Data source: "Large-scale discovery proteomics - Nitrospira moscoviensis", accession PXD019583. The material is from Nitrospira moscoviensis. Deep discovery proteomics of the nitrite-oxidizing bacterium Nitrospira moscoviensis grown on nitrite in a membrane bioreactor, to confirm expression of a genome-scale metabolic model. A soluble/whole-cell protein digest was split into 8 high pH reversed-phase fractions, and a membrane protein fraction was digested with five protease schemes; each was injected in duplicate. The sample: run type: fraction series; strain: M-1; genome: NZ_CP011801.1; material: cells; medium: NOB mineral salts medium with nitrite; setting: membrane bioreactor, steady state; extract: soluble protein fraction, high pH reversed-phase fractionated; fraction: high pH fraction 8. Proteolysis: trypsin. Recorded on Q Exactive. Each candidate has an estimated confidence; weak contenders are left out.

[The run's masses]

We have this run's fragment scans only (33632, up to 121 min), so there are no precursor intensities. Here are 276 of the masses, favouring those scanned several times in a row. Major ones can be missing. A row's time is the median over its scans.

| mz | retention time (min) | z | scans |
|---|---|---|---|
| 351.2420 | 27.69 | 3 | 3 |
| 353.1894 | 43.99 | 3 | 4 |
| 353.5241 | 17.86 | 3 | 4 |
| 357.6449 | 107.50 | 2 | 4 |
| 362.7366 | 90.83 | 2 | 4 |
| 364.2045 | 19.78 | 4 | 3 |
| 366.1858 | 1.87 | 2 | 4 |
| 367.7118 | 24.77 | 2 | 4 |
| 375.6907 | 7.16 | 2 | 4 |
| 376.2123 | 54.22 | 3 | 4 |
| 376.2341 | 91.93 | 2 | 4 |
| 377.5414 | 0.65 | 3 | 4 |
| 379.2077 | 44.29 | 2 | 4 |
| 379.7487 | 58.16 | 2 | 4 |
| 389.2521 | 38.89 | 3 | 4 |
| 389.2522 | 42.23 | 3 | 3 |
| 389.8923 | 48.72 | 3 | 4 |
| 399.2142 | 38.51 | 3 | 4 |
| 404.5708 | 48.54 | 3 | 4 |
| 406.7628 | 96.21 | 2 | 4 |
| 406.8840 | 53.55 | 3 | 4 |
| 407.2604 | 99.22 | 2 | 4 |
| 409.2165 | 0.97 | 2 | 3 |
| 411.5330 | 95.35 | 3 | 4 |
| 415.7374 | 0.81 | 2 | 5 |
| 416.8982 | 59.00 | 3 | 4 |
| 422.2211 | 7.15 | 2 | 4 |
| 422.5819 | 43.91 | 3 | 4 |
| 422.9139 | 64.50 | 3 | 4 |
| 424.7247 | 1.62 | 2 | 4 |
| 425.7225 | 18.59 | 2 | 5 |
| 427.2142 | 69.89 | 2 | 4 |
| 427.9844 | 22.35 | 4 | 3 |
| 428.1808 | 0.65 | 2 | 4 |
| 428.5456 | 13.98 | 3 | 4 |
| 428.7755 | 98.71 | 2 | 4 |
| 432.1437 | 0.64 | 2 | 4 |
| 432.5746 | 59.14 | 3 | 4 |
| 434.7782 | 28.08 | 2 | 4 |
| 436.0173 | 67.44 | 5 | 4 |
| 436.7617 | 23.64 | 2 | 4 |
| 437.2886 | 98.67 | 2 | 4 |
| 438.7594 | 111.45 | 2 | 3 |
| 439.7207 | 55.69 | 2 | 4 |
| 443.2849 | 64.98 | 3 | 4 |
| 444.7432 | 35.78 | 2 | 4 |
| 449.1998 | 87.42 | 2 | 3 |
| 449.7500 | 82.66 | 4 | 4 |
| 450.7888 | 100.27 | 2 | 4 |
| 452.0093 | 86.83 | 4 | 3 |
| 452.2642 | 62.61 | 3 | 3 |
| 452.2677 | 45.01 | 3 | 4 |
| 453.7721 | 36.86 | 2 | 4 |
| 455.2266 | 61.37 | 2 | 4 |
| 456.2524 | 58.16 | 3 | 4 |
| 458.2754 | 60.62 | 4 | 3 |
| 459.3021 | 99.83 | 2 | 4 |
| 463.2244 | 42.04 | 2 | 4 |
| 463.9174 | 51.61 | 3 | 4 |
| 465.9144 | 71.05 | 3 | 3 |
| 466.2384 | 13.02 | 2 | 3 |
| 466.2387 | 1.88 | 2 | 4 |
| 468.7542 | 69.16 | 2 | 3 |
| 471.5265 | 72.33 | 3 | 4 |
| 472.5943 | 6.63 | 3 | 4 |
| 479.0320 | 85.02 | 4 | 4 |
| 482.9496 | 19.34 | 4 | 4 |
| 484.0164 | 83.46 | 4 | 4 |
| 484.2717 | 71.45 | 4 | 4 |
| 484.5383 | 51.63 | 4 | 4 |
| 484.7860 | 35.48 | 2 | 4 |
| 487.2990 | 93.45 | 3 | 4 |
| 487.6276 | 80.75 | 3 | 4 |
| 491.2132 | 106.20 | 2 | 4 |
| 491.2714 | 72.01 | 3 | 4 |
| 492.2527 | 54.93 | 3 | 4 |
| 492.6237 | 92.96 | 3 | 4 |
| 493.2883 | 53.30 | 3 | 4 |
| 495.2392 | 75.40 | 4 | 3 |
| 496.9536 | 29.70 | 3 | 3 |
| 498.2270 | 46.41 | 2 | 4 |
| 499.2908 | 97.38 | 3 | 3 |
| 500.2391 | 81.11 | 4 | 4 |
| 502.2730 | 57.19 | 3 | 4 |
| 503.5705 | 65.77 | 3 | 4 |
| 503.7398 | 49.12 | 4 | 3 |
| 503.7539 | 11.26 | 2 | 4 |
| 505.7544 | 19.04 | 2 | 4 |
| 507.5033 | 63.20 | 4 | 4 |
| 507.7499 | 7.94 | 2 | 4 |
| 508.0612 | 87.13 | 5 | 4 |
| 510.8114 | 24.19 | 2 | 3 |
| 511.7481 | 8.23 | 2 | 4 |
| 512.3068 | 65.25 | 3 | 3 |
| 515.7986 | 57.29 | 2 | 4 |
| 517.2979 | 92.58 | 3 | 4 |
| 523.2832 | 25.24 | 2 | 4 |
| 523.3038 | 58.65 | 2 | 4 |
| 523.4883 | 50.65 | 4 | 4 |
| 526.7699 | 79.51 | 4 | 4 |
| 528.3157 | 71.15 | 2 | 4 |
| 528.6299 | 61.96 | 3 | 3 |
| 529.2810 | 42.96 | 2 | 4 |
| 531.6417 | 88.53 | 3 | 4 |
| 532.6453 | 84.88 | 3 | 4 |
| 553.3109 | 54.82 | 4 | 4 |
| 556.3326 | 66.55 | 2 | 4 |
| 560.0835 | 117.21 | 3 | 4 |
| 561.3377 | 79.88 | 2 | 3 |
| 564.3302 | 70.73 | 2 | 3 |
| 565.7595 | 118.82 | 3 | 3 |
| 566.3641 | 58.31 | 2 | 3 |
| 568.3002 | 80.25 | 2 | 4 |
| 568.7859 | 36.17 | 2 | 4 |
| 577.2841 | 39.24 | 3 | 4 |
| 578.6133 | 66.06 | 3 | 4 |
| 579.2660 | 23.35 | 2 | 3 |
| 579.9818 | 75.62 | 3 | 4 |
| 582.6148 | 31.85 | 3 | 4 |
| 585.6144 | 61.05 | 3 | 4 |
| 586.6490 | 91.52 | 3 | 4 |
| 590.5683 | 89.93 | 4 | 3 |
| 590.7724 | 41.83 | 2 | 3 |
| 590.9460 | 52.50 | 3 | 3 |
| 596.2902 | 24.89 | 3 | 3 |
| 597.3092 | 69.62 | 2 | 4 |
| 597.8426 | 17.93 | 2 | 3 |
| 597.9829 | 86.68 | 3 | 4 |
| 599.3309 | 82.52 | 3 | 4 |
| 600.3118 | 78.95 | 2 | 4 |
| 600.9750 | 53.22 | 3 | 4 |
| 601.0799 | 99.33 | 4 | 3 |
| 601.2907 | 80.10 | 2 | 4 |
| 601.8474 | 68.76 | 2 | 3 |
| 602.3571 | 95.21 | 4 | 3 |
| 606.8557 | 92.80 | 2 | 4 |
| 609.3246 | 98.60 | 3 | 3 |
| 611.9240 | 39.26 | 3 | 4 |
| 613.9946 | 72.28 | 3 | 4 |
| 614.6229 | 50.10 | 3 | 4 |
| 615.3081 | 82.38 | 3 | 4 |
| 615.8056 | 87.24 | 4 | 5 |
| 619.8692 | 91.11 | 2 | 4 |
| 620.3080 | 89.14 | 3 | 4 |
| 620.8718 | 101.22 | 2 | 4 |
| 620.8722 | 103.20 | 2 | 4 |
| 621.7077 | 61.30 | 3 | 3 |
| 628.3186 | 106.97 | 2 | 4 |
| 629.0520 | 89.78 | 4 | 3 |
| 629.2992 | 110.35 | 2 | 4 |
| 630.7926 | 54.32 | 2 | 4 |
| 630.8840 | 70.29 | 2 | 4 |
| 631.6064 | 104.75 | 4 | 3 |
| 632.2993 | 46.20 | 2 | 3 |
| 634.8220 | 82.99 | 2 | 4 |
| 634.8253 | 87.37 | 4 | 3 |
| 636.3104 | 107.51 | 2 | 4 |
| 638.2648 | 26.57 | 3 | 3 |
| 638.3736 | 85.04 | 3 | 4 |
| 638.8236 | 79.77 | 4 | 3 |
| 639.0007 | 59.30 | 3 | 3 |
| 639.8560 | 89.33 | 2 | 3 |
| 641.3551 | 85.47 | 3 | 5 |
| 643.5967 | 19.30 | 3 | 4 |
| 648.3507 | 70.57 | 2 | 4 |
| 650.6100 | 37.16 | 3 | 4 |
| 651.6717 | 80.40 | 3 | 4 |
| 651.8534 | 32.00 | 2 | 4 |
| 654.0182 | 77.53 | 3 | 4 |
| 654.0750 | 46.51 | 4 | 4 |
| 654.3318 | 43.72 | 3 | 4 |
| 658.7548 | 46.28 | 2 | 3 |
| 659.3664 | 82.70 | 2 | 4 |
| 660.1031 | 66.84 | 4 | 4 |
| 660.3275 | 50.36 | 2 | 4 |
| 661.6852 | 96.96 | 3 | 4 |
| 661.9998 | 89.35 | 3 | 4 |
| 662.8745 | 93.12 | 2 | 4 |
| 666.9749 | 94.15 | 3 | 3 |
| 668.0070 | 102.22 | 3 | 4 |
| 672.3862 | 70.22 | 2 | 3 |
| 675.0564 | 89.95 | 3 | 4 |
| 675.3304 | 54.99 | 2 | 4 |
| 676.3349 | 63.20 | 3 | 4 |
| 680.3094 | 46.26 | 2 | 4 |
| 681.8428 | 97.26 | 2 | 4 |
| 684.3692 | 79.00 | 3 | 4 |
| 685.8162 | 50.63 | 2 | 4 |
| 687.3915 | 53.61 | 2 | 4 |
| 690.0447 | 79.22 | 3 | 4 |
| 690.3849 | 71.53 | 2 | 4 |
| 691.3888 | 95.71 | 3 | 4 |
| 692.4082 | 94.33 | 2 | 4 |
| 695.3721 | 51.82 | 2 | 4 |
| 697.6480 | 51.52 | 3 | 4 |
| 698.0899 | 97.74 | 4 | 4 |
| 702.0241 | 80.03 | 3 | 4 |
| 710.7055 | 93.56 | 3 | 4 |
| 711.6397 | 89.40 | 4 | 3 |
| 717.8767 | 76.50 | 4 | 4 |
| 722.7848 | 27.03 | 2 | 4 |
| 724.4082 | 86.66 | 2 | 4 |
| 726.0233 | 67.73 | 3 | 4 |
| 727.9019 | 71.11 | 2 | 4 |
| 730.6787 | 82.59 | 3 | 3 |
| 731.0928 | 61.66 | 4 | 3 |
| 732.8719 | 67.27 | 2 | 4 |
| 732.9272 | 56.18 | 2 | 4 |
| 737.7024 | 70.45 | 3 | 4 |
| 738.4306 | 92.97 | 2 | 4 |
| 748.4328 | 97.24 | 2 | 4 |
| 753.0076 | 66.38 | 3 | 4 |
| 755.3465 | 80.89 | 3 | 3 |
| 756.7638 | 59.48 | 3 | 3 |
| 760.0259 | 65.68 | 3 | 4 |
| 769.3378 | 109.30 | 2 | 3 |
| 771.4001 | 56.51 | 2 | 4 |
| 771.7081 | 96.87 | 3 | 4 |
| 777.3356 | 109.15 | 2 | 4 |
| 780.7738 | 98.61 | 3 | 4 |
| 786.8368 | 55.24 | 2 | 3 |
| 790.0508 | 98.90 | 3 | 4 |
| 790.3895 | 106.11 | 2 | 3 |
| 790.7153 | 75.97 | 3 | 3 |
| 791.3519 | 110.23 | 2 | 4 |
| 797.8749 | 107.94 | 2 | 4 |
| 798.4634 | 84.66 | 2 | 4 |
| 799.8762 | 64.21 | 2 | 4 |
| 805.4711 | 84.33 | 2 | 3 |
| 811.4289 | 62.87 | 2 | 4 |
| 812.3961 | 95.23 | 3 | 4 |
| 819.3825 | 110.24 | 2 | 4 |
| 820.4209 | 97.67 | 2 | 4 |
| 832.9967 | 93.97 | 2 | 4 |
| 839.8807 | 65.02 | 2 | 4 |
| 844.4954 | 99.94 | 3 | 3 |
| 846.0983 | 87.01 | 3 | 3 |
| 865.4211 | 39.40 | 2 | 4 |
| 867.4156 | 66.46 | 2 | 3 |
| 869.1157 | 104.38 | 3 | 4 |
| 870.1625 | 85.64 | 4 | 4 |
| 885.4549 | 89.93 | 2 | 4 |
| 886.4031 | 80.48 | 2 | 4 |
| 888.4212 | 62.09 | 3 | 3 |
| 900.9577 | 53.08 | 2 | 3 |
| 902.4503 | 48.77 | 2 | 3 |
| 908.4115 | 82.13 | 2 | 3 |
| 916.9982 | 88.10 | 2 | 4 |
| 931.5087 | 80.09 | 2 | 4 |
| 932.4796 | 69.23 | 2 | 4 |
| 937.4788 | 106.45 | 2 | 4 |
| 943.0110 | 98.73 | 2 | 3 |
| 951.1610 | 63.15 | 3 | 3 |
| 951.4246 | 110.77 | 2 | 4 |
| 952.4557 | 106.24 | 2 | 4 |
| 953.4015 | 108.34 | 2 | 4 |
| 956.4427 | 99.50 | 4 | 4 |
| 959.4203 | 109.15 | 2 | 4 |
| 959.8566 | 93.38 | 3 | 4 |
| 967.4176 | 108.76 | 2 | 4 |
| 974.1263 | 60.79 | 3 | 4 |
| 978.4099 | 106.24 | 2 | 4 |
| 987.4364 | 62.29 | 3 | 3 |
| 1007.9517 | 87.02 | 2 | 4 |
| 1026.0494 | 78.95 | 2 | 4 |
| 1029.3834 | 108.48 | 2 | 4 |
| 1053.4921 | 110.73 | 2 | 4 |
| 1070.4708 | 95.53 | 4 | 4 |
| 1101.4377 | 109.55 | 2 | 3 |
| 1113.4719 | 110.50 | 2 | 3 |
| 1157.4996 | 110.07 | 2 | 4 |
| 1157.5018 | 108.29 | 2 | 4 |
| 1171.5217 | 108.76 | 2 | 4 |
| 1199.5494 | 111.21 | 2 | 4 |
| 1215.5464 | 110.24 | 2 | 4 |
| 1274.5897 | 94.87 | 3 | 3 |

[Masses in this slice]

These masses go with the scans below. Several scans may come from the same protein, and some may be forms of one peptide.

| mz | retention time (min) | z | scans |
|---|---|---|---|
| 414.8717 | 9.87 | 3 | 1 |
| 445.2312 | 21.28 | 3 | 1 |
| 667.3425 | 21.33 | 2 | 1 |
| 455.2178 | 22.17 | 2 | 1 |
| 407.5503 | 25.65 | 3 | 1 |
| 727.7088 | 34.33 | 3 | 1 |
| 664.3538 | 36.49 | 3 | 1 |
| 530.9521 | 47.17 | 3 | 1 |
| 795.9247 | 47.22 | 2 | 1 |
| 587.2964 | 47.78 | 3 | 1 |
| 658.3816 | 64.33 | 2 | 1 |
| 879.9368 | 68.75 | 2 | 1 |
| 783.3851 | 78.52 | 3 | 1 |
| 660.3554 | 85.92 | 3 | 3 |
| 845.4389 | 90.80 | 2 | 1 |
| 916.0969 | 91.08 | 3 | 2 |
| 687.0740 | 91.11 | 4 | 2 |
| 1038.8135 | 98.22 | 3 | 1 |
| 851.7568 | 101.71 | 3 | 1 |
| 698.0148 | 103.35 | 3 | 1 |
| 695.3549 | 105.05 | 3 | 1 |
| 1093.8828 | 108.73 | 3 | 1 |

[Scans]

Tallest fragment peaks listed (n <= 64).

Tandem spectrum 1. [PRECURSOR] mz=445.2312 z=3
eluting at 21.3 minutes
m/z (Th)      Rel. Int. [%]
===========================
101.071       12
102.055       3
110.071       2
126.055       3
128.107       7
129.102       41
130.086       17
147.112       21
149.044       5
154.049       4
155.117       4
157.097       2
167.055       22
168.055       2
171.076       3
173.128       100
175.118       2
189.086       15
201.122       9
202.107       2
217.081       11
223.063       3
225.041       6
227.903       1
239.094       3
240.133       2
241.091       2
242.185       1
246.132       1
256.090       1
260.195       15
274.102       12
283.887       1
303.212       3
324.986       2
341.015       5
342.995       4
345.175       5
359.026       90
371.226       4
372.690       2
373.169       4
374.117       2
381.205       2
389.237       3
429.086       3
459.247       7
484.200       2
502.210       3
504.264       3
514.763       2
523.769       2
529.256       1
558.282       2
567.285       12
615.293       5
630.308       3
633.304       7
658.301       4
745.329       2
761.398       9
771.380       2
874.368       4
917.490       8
Peptide matches: {"TVSEGVKEDELK": "99%"}
Source protein: Ribonuclease G (rng, A0A0K2G8M1)
Ion assignments: 147.112 -> y1; 260.195 -> y2; 389.237 -> y3; 504.264 -> y4; 633.304 -> y5; 761.398 -> y6; 381.205 -> y6^2; 917.490 -> y8; 459.247 -> y8^2; 523.769 -> y9^2; 567.285 -> y10^2; 201.122 -> b2; 129.102 -> y1-18; 130.086 -> y1-17; 242.185 -> y2-18; 371.226 -> y3-18; 615.293 -> y5-18; 372.690 -> y6-17^2; 514.763 -> y9-18^2; 558.282 -> y10-18^2; 173.128 -> a2; 157.097 -> internal GV; 189.086 -> internal SE-28; 217.081 -> internal SE; 256.090 -> internal SEG-18; 274.102 -> internal SEG; 373.169 -> internal KED; 374.117 -> internal EDE; 502.210 -> internal KEDE; 102.055 -> imm E

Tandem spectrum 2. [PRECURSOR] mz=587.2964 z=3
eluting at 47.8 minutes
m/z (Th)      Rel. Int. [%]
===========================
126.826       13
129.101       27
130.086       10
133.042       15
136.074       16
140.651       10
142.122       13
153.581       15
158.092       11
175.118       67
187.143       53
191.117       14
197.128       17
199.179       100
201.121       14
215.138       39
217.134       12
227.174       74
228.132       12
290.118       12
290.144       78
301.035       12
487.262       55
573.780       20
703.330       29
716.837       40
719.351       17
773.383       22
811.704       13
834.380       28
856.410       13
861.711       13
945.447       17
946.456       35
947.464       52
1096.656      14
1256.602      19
Peptide matches: {"LTITADASTDRLPDDR": "90%"}
Source protein: Putative Pytoene desaturase (NITMOv2_1425, A0A0K2GB88)
Ion assignments: 175.118 -> y1; 290.144 -> y2; 716.837 -> y13^2; 773.383 -> y14^2; 215.138 -> b2; 158.092 -> y1-17; 197.128 -> b2-18; 187.143 -> a2

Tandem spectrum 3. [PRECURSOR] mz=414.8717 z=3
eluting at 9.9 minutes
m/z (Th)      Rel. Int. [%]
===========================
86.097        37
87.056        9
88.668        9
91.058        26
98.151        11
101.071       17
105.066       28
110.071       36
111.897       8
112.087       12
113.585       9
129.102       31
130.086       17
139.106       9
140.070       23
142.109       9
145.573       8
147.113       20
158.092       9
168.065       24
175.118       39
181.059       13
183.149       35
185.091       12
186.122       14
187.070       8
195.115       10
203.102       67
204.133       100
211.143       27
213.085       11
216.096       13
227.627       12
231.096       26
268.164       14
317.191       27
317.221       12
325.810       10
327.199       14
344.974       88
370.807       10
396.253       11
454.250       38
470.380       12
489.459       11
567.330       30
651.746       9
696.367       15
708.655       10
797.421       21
Peptide matches: {"TESQTELHAAR": "99%"}
Source protein: Putative Pytoene desaturase (NITMOv2_1425, A0A0K2GB88)
Ion assignments: 175.118 -> y1; 317.191 -> y3; 454.250 -> y4; 227.627 -> y4^2; 567.330 -> y5; 696.367 -> y6; 797.421 -> y7; 231.096 -> b2; 158.092 -> y1-17; 213.085 -> b2-18; 203.102 -> a2; 86.097 -> imm L/I; 101.071 -> imm Q; 110.071 -> imm H; 112.087 -> imm R-17

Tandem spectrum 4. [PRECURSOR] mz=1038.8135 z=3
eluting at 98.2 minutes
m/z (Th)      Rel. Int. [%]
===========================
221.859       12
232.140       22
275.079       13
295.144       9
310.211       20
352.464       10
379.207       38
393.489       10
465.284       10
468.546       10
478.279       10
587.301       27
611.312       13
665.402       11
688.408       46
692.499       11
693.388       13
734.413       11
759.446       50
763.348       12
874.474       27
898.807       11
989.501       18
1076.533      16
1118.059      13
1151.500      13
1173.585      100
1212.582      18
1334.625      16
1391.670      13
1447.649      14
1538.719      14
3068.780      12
Peptide matches: {"ITLLDHPDWQDGFQC(cam)NPSDDAPIVFGR as its M+1 isotope": "98%"}
Source protein: Putative Pytoene desaturase (NITMOv2_1425, A0A0K2GB88)
Ion assignments: 232.140 -> y2; 379.207 -> y3; 478.279 -> y4; 688.408 -> y6; 759.446 -> y7; 874.474 -> y8; 989.501 -> y9; 1076.533 -> y10; 1173.585 -> y11; 587.301 -> y11^2; 1447.649 -> y13; 693.388 -> b6; 1334.625 -> b11; 1391.670 -> b12; 1538.719 -> b13; 310.211 -> b3-18; 275.079 -> internal C(cam)N

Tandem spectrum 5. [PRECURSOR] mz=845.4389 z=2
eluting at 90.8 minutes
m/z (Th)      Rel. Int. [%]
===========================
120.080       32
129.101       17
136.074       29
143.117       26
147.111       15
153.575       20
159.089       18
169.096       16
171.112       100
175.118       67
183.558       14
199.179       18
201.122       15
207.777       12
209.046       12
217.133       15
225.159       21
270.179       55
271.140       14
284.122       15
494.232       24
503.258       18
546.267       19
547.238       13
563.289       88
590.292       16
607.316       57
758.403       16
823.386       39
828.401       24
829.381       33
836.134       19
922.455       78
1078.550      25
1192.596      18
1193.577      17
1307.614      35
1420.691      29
Peptide matches: {"VAVLDNGVVTDLFGDR": "99%"}
Source protein: Ribonuclease G (rng, A0A0K2G8M1)
Ion assignments: 175.118 -> y1; 494.232 -> y4; 607.316 -> y5; 823.386 -> y7; 922.455 -> y8; 1078.550 -> y10; 1192.596 -> y11; 1307.614 -> y12; 1420.691 -> y13; 171.112 -> b2; 270.179 -> b3; 590.292 -> y5-17; 143.117 -> a2; 201.122 -> internal VT; 271.140 -> internal NGV; 120.080 -> imm F

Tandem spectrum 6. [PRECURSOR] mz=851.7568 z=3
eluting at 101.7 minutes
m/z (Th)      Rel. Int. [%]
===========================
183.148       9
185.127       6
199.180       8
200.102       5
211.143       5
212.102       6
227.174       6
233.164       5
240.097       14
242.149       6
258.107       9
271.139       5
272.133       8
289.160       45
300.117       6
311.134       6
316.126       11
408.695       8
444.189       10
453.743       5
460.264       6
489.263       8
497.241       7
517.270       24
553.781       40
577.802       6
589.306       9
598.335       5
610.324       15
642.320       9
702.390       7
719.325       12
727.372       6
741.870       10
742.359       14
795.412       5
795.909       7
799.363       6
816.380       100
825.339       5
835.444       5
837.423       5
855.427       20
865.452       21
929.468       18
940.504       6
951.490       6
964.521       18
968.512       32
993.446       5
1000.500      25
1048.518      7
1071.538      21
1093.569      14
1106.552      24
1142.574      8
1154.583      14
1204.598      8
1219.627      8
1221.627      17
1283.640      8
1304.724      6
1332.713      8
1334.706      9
Peptide matches: {"LFSHLEQIWEQAAALPSDLDNR": "99%"}
Source protein: Putative Pytoene desaturase (NITMOv2_1425, A0A0K2GB88)
Ion assignments: 289.160 -> y2; 517.270 -> y4; 719.325 -> y6; 816.380 -> y7; 408.695 -> y7^2; 929.468 -> y8; 1000.500 -> y9; 1071.538 -> y10; 1142.574 -> y11; 598.335 -> b5; 727.372 -> b6; 855.427 -> b7; 968.512 -> b8; 1154.583 -> b9; 577.802 -> b9^2; 1283.640 -> b10; 642.320 -> b10^2; 741.870 -> b12^2; 272.133 -> y2-17; 799.363 -> y7-17; 837.423 -> b7-18; 951.490 -> b8-17; 233.164 -> a2; 183.148 -> internal LP-28; 185.127 -> internal AL; 200.102 -> internal QA; 211.143 -> internal LP; 240.097 -> internal EQ-18; 242.149 -> internal QI; 258.107 -> internal EQ; 271.139 -> internal QAA; 300.117 -> internal PSD; 316.126 -> internal WE

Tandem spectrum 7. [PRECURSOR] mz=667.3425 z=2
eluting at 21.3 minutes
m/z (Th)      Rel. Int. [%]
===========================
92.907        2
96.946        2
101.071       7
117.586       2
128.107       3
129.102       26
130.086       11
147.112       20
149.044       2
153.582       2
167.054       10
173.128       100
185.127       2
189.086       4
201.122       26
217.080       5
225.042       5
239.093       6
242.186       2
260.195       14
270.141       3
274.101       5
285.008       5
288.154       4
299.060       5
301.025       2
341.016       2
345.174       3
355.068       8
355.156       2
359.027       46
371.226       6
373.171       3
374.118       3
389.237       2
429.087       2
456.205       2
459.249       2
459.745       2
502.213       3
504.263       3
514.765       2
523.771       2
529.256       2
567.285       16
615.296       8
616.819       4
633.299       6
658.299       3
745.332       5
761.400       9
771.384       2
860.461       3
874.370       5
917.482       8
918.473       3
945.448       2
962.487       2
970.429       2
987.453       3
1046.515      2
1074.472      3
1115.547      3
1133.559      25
The same neutral mass as scan 1, in a different charge state and at about the same time. Recurring here: scan 1's y2, y3, y4, y6, y8, y8^2, y9^2 and y10^2.
Peptide matches: {"TVSEGVKEDELK": "99%"}
Source protein: Ribonuclease G (rng, A0A0K2G8M1)
Ion assignments: 147.112 -> y1; 260.195 -> y2; 389.237 -> y3; 504.263 -> y4; 761.400 -> y6; 860.461 -> y7; 917.482 -> y8; 459.249 -> y8^2; 523.771 -> y9^2; 1133.559 -> y10; 567.285 -> y10^2; 616.819 -> y11^2; 201.122 -> b2; 288.154 -> b3; 945.448 -> b9; 129.102 -> y1-18; 130.086 -> y1-17; 242.186 -> y2-18; 371.226 -> y3-18; 615.296 -> y5-18; 514.765 -> y9-18^2; 1115.547 -> y10-18; 270.141 -> b3-18; 456.205 -> b5-18; 173.128 -> a2; 189.086 -> internal SE-28; 217.080 -> internal SE; 274.101 -> internal SEG; 355.156 -> internal KED-18; 373.171 -> internal KED; 374.118 -> internal EDE; 502.213 -> internal KEDE

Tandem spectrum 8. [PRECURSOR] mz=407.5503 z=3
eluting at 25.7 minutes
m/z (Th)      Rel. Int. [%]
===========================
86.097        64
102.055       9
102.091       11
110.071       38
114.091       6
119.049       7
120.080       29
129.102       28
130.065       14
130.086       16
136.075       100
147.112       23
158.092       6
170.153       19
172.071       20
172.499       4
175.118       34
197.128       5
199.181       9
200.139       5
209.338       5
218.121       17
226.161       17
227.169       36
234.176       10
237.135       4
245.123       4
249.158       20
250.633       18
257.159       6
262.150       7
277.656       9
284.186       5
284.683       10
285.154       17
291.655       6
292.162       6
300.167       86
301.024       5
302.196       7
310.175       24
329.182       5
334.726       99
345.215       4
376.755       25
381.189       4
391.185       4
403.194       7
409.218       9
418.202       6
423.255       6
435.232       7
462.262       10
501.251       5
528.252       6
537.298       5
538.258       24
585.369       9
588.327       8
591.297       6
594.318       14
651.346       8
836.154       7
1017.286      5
Peptide matches: {"HKDFVGNIYK": "99%"}
Source protein: Ribonuclease G (rng, A0A0K2G8M1)
Ion assignments: 147.112 -> y1; 310.175 -> y2; 423.255 -> y3; 537.298 -> y4; 594.318 -> y5; 381.189 -> b3; 528.252 -> b4; 129.102 -> y1-18; 130.086 -> y1-17; 292.162 -> y2-18; 391.185 -> b7-17^2; 285.154 -> internal GNI; 418.202 -> internal FVGN; 86.097 -> imm L/I; 110.071 -> imm H; 120.080 -> imm F; 136.075 -> imm Y

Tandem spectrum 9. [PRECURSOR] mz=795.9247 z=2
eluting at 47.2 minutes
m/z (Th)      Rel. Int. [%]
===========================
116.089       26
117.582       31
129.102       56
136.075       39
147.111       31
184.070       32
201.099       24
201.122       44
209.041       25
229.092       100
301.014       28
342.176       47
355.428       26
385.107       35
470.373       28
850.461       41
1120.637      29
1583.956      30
Peptide matches: {"NNLEAAKEVAYQIK": "90%"}
Source protein: Ribonuclease G (rng, A0A0K2G8M1)
Ion assignments: 147.111 -> y1; 850.461 -> y7; 1120.637 -> y10; 229.092 -> b2; 342.176 -> b3; 129.102 -> y1-18; 201.099 -> a2; 136.075 -> imm Y

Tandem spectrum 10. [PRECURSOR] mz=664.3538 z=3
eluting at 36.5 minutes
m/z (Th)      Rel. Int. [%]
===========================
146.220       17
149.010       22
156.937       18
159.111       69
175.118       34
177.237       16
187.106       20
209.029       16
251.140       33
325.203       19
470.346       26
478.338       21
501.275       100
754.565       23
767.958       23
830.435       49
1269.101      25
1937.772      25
Peptide matches: {"SVTVVHHGSAALSLEPGTAR as its M+2 isotope": "60%", "none of these": "40%"}
Source protein: Putative Pytoene desaturase (NITMOv2_1425, A0A0K2GB88), if the peptide is right
Ion assignments: 175.118 -> y1; 501.275 -> y5; 251.140 -> y5^2; 830.435 -> y8; 187.106 -> b2; 159.111 -> a2

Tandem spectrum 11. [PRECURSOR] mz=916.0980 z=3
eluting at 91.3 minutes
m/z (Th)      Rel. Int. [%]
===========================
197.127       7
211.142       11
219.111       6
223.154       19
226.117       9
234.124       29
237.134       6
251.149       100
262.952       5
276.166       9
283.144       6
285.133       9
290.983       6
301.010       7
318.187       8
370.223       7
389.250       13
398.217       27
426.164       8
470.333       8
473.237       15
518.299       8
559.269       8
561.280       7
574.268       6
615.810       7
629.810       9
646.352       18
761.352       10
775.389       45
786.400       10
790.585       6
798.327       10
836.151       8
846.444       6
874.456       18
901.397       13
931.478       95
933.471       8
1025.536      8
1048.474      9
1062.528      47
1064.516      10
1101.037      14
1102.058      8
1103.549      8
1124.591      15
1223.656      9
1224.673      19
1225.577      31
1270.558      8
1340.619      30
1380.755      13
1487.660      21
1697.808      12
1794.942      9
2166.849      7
Peptide matches: {"IHFYDKDEPLFDYMGVEQEITR as its M+1 isotope": "99%"}
Source protein: Ribonuclease G (rng, A0A0K2G8M1)
Ion assignments: 276.166 -> y2; 389.250 -> y3; 518.299 -> y4; 646.352 -> y5; 775.389 -> y6; 874.456 -> y7; 931.478 -> y8; 1062.528 -> y9; 1225.577 -> y10; 1340.619 -> y11; 1487.660 -> y12; 1697.808 -> y14; 251.149 -> b2; 398.217 -> b3; 561.280 -> b4; 1048.474 -> b8; 629.810 -> b10^2; 786.400 -> b6-18; 223.154 -> a2; 370.223 -> a3; 211.142 -> internal PL; 285.133 -> internal HF; 426.164 -> internal FYD; 473.237 -> internal PLFD

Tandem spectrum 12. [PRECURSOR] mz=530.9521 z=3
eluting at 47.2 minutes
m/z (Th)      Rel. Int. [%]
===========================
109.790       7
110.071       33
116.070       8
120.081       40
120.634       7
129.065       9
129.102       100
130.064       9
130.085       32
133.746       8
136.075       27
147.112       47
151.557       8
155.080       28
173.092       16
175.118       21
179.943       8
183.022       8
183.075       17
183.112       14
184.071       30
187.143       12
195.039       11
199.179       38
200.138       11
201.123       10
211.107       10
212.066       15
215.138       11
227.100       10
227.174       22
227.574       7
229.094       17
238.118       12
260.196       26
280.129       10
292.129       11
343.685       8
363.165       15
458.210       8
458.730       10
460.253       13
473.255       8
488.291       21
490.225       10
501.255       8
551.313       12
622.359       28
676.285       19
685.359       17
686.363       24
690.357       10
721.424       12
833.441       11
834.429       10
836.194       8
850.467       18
Same neutral mass as scan 9, at another charge and at about the same time. Recurring here: that scan's b2, y1 and y7.
Peptide matches: {"NNLEAAKEVAYQIK": "99%"}
Source protein: Ribonuclease G (rng, A0A0K2G8M1)
Ion assignments: 147.112 -> y1; 260.196 -> y2; 551.313 -> y4; 622.359 -> y5; 721.424 -> y6; 850.467 -> y7; 229.094 -> b2; 129.102 -> y1-18; 130.085 -> y1-17; 833.441 -> y7-17; 212.066 -> b2-17; 363.165 -> internal AYQ; 136.075 -> imm Y

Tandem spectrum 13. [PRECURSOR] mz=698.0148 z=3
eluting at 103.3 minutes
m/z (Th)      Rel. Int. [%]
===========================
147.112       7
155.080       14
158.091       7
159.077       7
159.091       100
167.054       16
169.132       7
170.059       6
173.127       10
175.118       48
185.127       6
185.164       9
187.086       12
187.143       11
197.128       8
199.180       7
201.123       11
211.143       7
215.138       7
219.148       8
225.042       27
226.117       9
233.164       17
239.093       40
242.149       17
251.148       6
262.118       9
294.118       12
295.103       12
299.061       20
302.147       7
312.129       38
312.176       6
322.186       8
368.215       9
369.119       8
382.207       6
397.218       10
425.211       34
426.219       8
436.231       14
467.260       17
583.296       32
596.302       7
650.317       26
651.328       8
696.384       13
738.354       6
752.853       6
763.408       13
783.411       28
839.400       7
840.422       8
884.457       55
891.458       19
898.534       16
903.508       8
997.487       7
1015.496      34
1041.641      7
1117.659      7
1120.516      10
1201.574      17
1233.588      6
Peptide matches: {"SSHLPGALQWMTSLFNFR": "99%"}
Source protein: Putative Pytoene desaturase (NITMOv2_1425, A0A0K2GB88)
Ion assignments: 175.118 -> y1; 322.186 -> y2; 436.231 -> y3; 583.296 -> y4; 696.384 -> y5; 783.411 -> y6; 884.457 -> y7; 1015.496 -> y8; 1201.574 -> y9; 312.129 -> b3; 425.211 -> b4; 650.317 -> b7; 763.408 -> b8; 382.207 -> b8^2; 891.458 -> b9; 158.091 -> y1-17; 997.487 -> y8-18; 294.118 -> b3-18; 397.218 -> a4; 155.080 -> internal PG; 173.127 -> internal SL-28; 185.127 -> internal AL; 201.123 -> internal SL; 211.143 -> internal LP; 226.117 -> internal PGA; 242.149 -> internal LQ; 251.148 -> internal HL; 262.118 -> internal FN; 467.260 -> internal PGALQ; 159.091 -> imm W

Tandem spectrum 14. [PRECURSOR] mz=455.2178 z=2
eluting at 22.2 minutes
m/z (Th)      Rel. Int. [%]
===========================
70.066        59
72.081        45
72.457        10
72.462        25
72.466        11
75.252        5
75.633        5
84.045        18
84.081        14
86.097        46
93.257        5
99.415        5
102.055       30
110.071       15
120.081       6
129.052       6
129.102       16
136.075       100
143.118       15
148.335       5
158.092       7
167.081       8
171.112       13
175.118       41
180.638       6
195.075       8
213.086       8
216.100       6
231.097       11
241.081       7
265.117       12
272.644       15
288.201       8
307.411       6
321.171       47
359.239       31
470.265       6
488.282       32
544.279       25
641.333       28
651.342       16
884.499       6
Peptide matches: {"EEYEAIR": "99%"}
Source protein: Ribonuclease G (rng, A0A0K2G8M1)
Ion assignments: 175.118 -> y1; 288.201 -> y2; 359.239 -> y3; 488.282 -> y4; 651.342 -> y5; 158.092 -> y1-17; 470.265 -> y4-18; 241.081 -> b2-18; 102.055 -> a1; 231.097 -> a2; 84.045 -> imm E-18; 86.097 -> imm L/I; 136.075 -> imm Y

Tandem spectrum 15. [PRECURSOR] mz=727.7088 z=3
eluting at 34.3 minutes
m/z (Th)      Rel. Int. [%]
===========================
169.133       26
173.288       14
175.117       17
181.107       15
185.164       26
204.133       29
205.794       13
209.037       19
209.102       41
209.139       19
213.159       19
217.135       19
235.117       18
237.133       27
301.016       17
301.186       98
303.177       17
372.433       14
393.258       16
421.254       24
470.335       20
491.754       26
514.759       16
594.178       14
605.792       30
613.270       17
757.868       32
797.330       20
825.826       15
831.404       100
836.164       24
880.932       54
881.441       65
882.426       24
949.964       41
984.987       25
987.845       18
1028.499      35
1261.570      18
Peptide matches: {"LVAHVFC(cam)AVRPPGHHAEAGR": "90%"}
Source protein: Histone deacetylase domain-containing protein (NITMOv2_3599, A0A0K2GGC5)
Ion assignments: 175.117 -> y1; 303.177 -> y3; 1028.499 -> y10; 514.759 -> y10^2; 757.868 -> y14^2; 831.404 -> y15^2; 880.932 -> y16^2; 984.987 -> y18^2; 213.159 -> b2; 421.254 -> b4; 185.164 -> a2; 393.258 -> a4; 881.441 -> y16^2 M+1

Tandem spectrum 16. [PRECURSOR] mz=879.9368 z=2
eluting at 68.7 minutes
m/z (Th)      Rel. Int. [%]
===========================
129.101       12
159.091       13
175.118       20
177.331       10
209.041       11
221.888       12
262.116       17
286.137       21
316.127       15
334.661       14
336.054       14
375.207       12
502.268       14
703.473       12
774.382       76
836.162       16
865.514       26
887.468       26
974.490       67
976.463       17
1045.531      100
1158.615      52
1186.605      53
Peptide matches: {"VADEWLASIGQSQQAR": "99%"}
Source protein: Putative Pytoene desaturase (NITMOv2_1425, A0A0K2GB88)
Ion assignments: 175.118 -> y1; 502.268 -> y4; 774.382 -> y7; 887.468 -> y8; 974.490 -> y9; 1045.531 -> y10; 1158.615 -> y11; 286.137 -> b3; 316.127 -> internal EW; 159.091 -> imm W

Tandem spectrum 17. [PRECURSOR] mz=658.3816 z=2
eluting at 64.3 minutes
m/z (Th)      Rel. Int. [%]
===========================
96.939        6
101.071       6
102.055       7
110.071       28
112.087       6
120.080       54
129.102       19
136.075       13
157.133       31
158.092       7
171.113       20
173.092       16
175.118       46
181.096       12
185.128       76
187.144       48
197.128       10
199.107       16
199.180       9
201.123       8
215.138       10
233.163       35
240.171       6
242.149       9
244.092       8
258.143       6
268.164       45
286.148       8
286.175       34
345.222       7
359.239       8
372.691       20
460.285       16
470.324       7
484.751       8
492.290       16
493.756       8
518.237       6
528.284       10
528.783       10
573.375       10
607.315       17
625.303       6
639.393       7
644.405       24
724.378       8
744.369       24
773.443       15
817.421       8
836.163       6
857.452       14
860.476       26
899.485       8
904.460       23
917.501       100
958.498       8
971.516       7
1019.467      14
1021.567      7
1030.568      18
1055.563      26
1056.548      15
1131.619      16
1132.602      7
Peptide matches: {"LATLGSEAITALR": "99%"}
Source protein: Putative Pytoene desaturase (NITMOv2_1425, A0A0K2GB88)
Ion assignments: 175.118 -> y1; 359.239 -> y3; 460.285 -> y4; 573.375 -> y5; 644.405 -> y6; 773.443 -> y7; 860.476 -> y8; 917.501 -> y9; 1030.568 -> y10; 1131.619 -> y11; 185.128 -> b2; 286.175 -> b3; 158.092 -> y1-17; 899.485 -> y9-18; 268.164 -> b3-18; 157.133 -> a2; 171.113 -> internal LG; 173.092 -> internal AT; 187.144 -> internal TL-28; 197.128 -> internal TL-18; 215.138 -> internal TL; 258.143 -> internal LGS; 102.055 -> imm E; 112.087 -> imm R-17

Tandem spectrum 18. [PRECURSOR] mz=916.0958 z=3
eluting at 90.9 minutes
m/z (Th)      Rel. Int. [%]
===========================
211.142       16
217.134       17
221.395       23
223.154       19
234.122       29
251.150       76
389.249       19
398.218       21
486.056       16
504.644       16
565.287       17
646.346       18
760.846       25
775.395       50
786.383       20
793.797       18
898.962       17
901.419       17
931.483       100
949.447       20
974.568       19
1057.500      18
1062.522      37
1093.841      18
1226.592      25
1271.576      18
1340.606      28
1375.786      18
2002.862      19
Peptide matches: {"IHFYDKDEPLFDYMGVEQEITR as its M+1 isotope": "90%"}
Source protein: Ribonuclease G (rng, A0A0K2G8M1)
Ion assignments: 389.249 -> y3; 646.346 -> y5; 775.395 -> y6; 931.483 -> y8; 1062.522 -> y9; 1340.606 -> y11; 251.150 -> b2; 398.218 -> b3; 901.419 -> b7-18; 223.154 -> a2; 211.142 -> internal PL

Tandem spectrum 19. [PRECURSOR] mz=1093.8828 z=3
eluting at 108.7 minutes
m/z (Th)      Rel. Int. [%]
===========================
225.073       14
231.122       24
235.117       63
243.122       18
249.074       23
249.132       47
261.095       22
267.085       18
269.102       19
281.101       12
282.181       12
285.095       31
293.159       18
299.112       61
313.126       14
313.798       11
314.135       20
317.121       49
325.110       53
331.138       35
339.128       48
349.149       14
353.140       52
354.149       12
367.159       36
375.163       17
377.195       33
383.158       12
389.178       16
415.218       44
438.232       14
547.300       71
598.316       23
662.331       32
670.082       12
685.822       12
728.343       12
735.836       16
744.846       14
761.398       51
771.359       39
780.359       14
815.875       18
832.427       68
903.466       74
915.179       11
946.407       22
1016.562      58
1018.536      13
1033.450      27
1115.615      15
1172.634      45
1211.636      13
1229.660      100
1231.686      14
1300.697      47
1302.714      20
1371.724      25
Peptide matches: {"VSLDPDTSMSPGSLTAAYLAAGGVLAAVDAVMAR as its M+2 isotope": "90%"}
Source protein: Histone deacetylase domain-containing protein (NITMOv2_3599, A0A0K2GGC5)
Ion assignments: 377.195 -> y3; 547.300 -> y5; 662.331 -> y6; 761.398 -> y7; 832.427 -> y8; 903.466 -> y9; 1016.562 -> y10; 1115.615 -> y11; 1172.634 -> y12; 1229.660 -> y13; 1300.697 -> y14; 1371.724 -> y15; 415.218 -> b4; 728.343 -> b7; 946.407 -> b9; 1033.450 -> b10; 1211.636 -> y13-18; 282.181 -> b3-18; 314.135 -> internal PDT

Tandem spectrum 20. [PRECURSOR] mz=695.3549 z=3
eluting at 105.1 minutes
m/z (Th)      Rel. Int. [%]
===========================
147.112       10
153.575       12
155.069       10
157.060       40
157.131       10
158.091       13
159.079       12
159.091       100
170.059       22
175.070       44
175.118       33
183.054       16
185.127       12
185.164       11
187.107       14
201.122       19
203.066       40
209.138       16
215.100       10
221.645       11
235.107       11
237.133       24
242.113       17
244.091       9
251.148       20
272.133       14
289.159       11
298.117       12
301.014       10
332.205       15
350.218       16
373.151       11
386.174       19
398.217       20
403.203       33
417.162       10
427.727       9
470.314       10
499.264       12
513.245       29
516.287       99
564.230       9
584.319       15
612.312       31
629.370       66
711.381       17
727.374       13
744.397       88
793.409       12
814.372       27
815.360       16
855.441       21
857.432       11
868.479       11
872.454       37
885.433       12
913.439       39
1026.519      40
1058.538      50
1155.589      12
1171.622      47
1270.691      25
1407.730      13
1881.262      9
Peptide matches: {"SDVDFLHVLWQDILNNR": "99%"}
Source protein: Ribonuclease G (rng, A0A0K2G8M1)
Ion assignments: 175.118 -> y1; 289.159 -> y2; 403.203 -> y3; 516.287 -> y4; 629.370 -> y5; 744.397 -> y6; 872.454 -> y7; 1058.538 -> y8; 1171.622 -> y9; 1270.691 -> y10; 1407.730 -> y11; 203.066 -> b2; 417.162 -> b4; 564.230 -> b5; 814.372 -> b7; 913.439 -> b8; 1026.519 -> b9; 158.091 -> y1-17; 272.133 -> y2-17; 386.174 -> y3-17; 499.264 -> y4-17; 727.374 -> y6-17; 855.441 -> y7-17; 427.727 -> y7-18^2; 175.070 -> a2; 187.107 -> internal DV-28; 209.138 -> internal HV-28; 215.100 -> internal DV; 237.133 -> internal HV; 244.091 -> internal QD; 251.148 -> internal LH; 350.218 -> internal LHV; 398.217 -> internal FLH; 513.245 -> internal DFLH; 159.091 -> imm W

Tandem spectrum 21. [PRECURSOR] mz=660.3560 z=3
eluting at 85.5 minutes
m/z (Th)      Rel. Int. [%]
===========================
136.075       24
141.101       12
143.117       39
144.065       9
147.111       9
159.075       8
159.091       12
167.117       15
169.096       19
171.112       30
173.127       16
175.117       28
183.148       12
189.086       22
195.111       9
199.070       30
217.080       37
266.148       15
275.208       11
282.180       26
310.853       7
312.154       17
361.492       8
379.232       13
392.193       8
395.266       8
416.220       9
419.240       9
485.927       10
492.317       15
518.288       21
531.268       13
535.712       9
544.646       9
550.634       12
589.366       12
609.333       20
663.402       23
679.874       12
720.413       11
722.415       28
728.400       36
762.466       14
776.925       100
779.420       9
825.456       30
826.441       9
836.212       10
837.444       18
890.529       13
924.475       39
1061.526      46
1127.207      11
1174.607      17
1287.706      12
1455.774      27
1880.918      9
Peptide matches: {"DTLPPPALLHSDLSLSFR": "99%"}
Source protein: Ribonuclease G (rng, A0A0K2G8M1)
Ion assignments: 175.117 -> y1; 609.333 -> y5; 722.415 -> y6; 837.444 -> y7; 924.475 -> y8; 1061.526 -> y9; 531.268 -> y9^2; 1174.607 -> y10; 1287.706 -> y11; 679.874 -> y12^2; 1455.774 -> y13; 728.400 -> y13^2; 776.925 -> y14^2; 825.456 -> y15^2; 550.634 -> y15^3; 217.080 -> b2; 392.193 -> y3-17; 199.070 -> b2-18; 312.154 -> b3-18; 189.086 -> a2; 141.101 -> internal PA-28; 167.117 -> internal PP-28; 169.096 -> internal PA; 195.111 -> internal PP; 266.148 -> internal PPA; 282.180 -> internal PAL; 379.232 -> internal PPAL; 395.266 -> internal PALL; 492.317 -> internal PPALL; 589.366 -> internal PPPALL

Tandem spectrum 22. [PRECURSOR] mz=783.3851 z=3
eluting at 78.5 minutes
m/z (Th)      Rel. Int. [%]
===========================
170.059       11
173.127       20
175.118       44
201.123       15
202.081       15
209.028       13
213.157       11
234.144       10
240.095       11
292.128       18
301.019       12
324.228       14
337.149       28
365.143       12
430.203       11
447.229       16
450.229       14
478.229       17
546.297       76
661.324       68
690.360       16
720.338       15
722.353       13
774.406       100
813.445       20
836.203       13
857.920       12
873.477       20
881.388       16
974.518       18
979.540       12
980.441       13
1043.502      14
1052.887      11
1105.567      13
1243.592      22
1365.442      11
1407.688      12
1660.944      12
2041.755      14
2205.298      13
Peptide matches: {"SGGYLVIDHTEAMTVIDVNTGR": "99%"}
Source protein: Ribonuclease G (rng, A0A0K2G8M1)
Ion assignments: 175.118 -> y1; 447.229 -> y4; 546.297 -> y5; 661.324 -> y6; 774.406 -> y7; 873.477 -> y8; 974.518 -> y9; 1105.567 -> y10; 202.081 -> b3; 365.143 -> b4; 478.229 -> b5; 1043.502 -> b10; 1243.592 -> b12; 430.203 -> y4-17; 337.149 -> a4; 450.229 -> a5; 173.127 -> internal TV-28; 201.123 -> internal TV; 213.157 -> internal LV

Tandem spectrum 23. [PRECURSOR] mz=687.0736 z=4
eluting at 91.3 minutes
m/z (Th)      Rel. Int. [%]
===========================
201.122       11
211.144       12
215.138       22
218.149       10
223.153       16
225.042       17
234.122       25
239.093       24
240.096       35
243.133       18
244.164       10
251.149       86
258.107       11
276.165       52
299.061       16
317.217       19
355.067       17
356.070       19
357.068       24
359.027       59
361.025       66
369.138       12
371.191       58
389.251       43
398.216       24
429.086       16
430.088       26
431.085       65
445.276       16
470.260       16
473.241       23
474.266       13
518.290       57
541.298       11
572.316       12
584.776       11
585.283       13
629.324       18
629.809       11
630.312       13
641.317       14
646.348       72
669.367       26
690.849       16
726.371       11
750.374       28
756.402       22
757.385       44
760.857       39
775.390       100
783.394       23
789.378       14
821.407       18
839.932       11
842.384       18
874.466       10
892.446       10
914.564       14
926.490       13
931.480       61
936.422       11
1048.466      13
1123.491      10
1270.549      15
Peptide matches: {"IHFYDKDEPLFDYMGVEQEITR": "99%"}
Source protein: Ribonuclease G (rng, A0A0K2G8M1)
Ion assignments: 276.165 -> y2; 389.251 -> y3; 518.290 -> y4; 646.348 -> y5; 775.390 -> y6; 874.466 -> y7; 931.480 -> y8; 251.149 -> b2; 398.216 -> b3; 1048.466 -> b8; 629.809 -> b10^2; 760.857 -> b12^2; 842.384 -> b13^2; 936.422 -> b15^2; 629.324 -> y5-17; 757.385 -> y6-18; 223.153 -> a2; 211.144 -> internal PL; 215.138 -> internal IT; 240.096 -> internal EQ-18; 243.133 -> internal EI; 258.107 -> internal EQ; 371.191 -> internal QEI; 473.241 -> internal PLFD; 630.312 -> b10^2 M+1

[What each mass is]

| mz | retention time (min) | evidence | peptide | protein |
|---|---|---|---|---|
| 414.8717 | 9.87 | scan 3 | TESQTELHAAR | Putative Pytoene desaturase (A0A0K2GB88) |
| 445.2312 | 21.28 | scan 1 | TVSEGVKEDELK | rng |
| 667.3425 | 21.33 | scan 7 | TVSEGVKEDELK | rng |
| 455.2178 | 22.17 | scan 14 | EEYEAIR | rng |
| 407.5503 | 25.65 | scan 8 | HKDFVGNIYK | rng |
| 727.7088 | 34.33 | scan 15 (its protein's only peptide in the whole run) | LVAHVFC(cam)AVRPPGHHAEAGR | Histone deacetylase domain-containing protein (A0A0K2GGC5) (rests on one peptide) |
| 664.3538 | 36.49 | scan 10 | SVTVVHHGSAALSLEPGTAR as its M+2 isotope (uncertain) | Putative Pytoene desaturase (A0A0K2GB88), if the peptide is right |
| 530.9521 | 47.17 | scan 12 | NNLEAAKEVAYQIK | rng |
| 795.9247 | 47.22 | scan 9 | NNLEAAKEVAYQIK | rng |
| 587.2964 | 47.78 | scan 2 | LTITADASTDRLPDDR | Putative Pytoene desaturase (A0A0K2GB88) |
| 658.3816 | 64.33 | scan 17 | LATLGSEAITALR | Putative Pytoene desaturase (A0A0K2GB88) |
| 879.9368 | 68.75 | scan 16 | VADEWLASIGQSQQAR | Putative Pytoene desaturase (A0A0K2GB88) |
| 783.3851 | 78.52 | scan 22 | SGGYLVIDHTEAMTVIDVNTGR | rng |
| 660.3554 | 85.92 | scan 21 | DTLPPPALLHSDLSLSFR | rng |
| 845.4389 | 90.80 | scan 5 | VAVLDNGVVTDLFGDR | rng |
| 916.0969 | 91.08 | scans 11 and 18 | IHFYDKDEPLFDYMGVEQEITR as its M+1 isotope | rng |
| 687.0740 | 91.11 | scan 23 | IHFYDKDEPLFDYMGVEQEITR | rng |
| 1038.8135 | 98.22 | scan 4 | ITLLDHPDWQDGFQC(cam)NPSDDAPIVFGR as its M+1 isotope | Putative Pytoene desaturase (A0A0K2GB88) |
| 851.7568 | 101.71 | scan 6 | LFSHLEQIWEQAAALPSDLDNR | Putative Pytoene desaturase (A0A0K2GB88) |
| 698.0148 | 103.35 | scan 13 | SSHLPGALQWMTSLFNFR | Putative Pytoene desaturase (A0A0K2GB88) |
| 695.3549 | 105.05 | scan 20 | SDVDFLHVLWQDILNNR | rng |
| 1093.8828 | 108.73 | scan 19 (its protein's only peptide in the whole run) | VSLDPDTSMSPGSLTAAYLAAGGVLAAVDAVMAR as its M+2 isotope | Histone deacetylase domain-containing protein (A0A0K2GGC5) (rests on one peptide) |

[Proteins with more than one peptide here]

- Scans 1, 5, 7, 8, 9, 11, 12, 14, 18, 20, 21, 22 and 23: 9 peptides of Ribonuclease G (rng, A0A0K2G8M1). These scans cover residues 16-31, 34-43, 185-231, 250-256, 270-291, 301-322 and 336-349 of its 502 residues.
- Scans 2, 3, 4, 6, 13, 16 and 17: 7 peptides of Putative Pytoene desaturase (NITMOv2_1425, A0A0K2GB88). These scans cover residues 33-59, 98-115, 125-162, 250-260 and 337-365 of its 441 residues. Scan 10 may belong here too.
- Scans 15 and 19: 2 peptides of Histone deacetylase domain-containing protein (NITMOv2_3599, A0A0K2GGC5). These scans cover residues 79-132 of its 314 residues.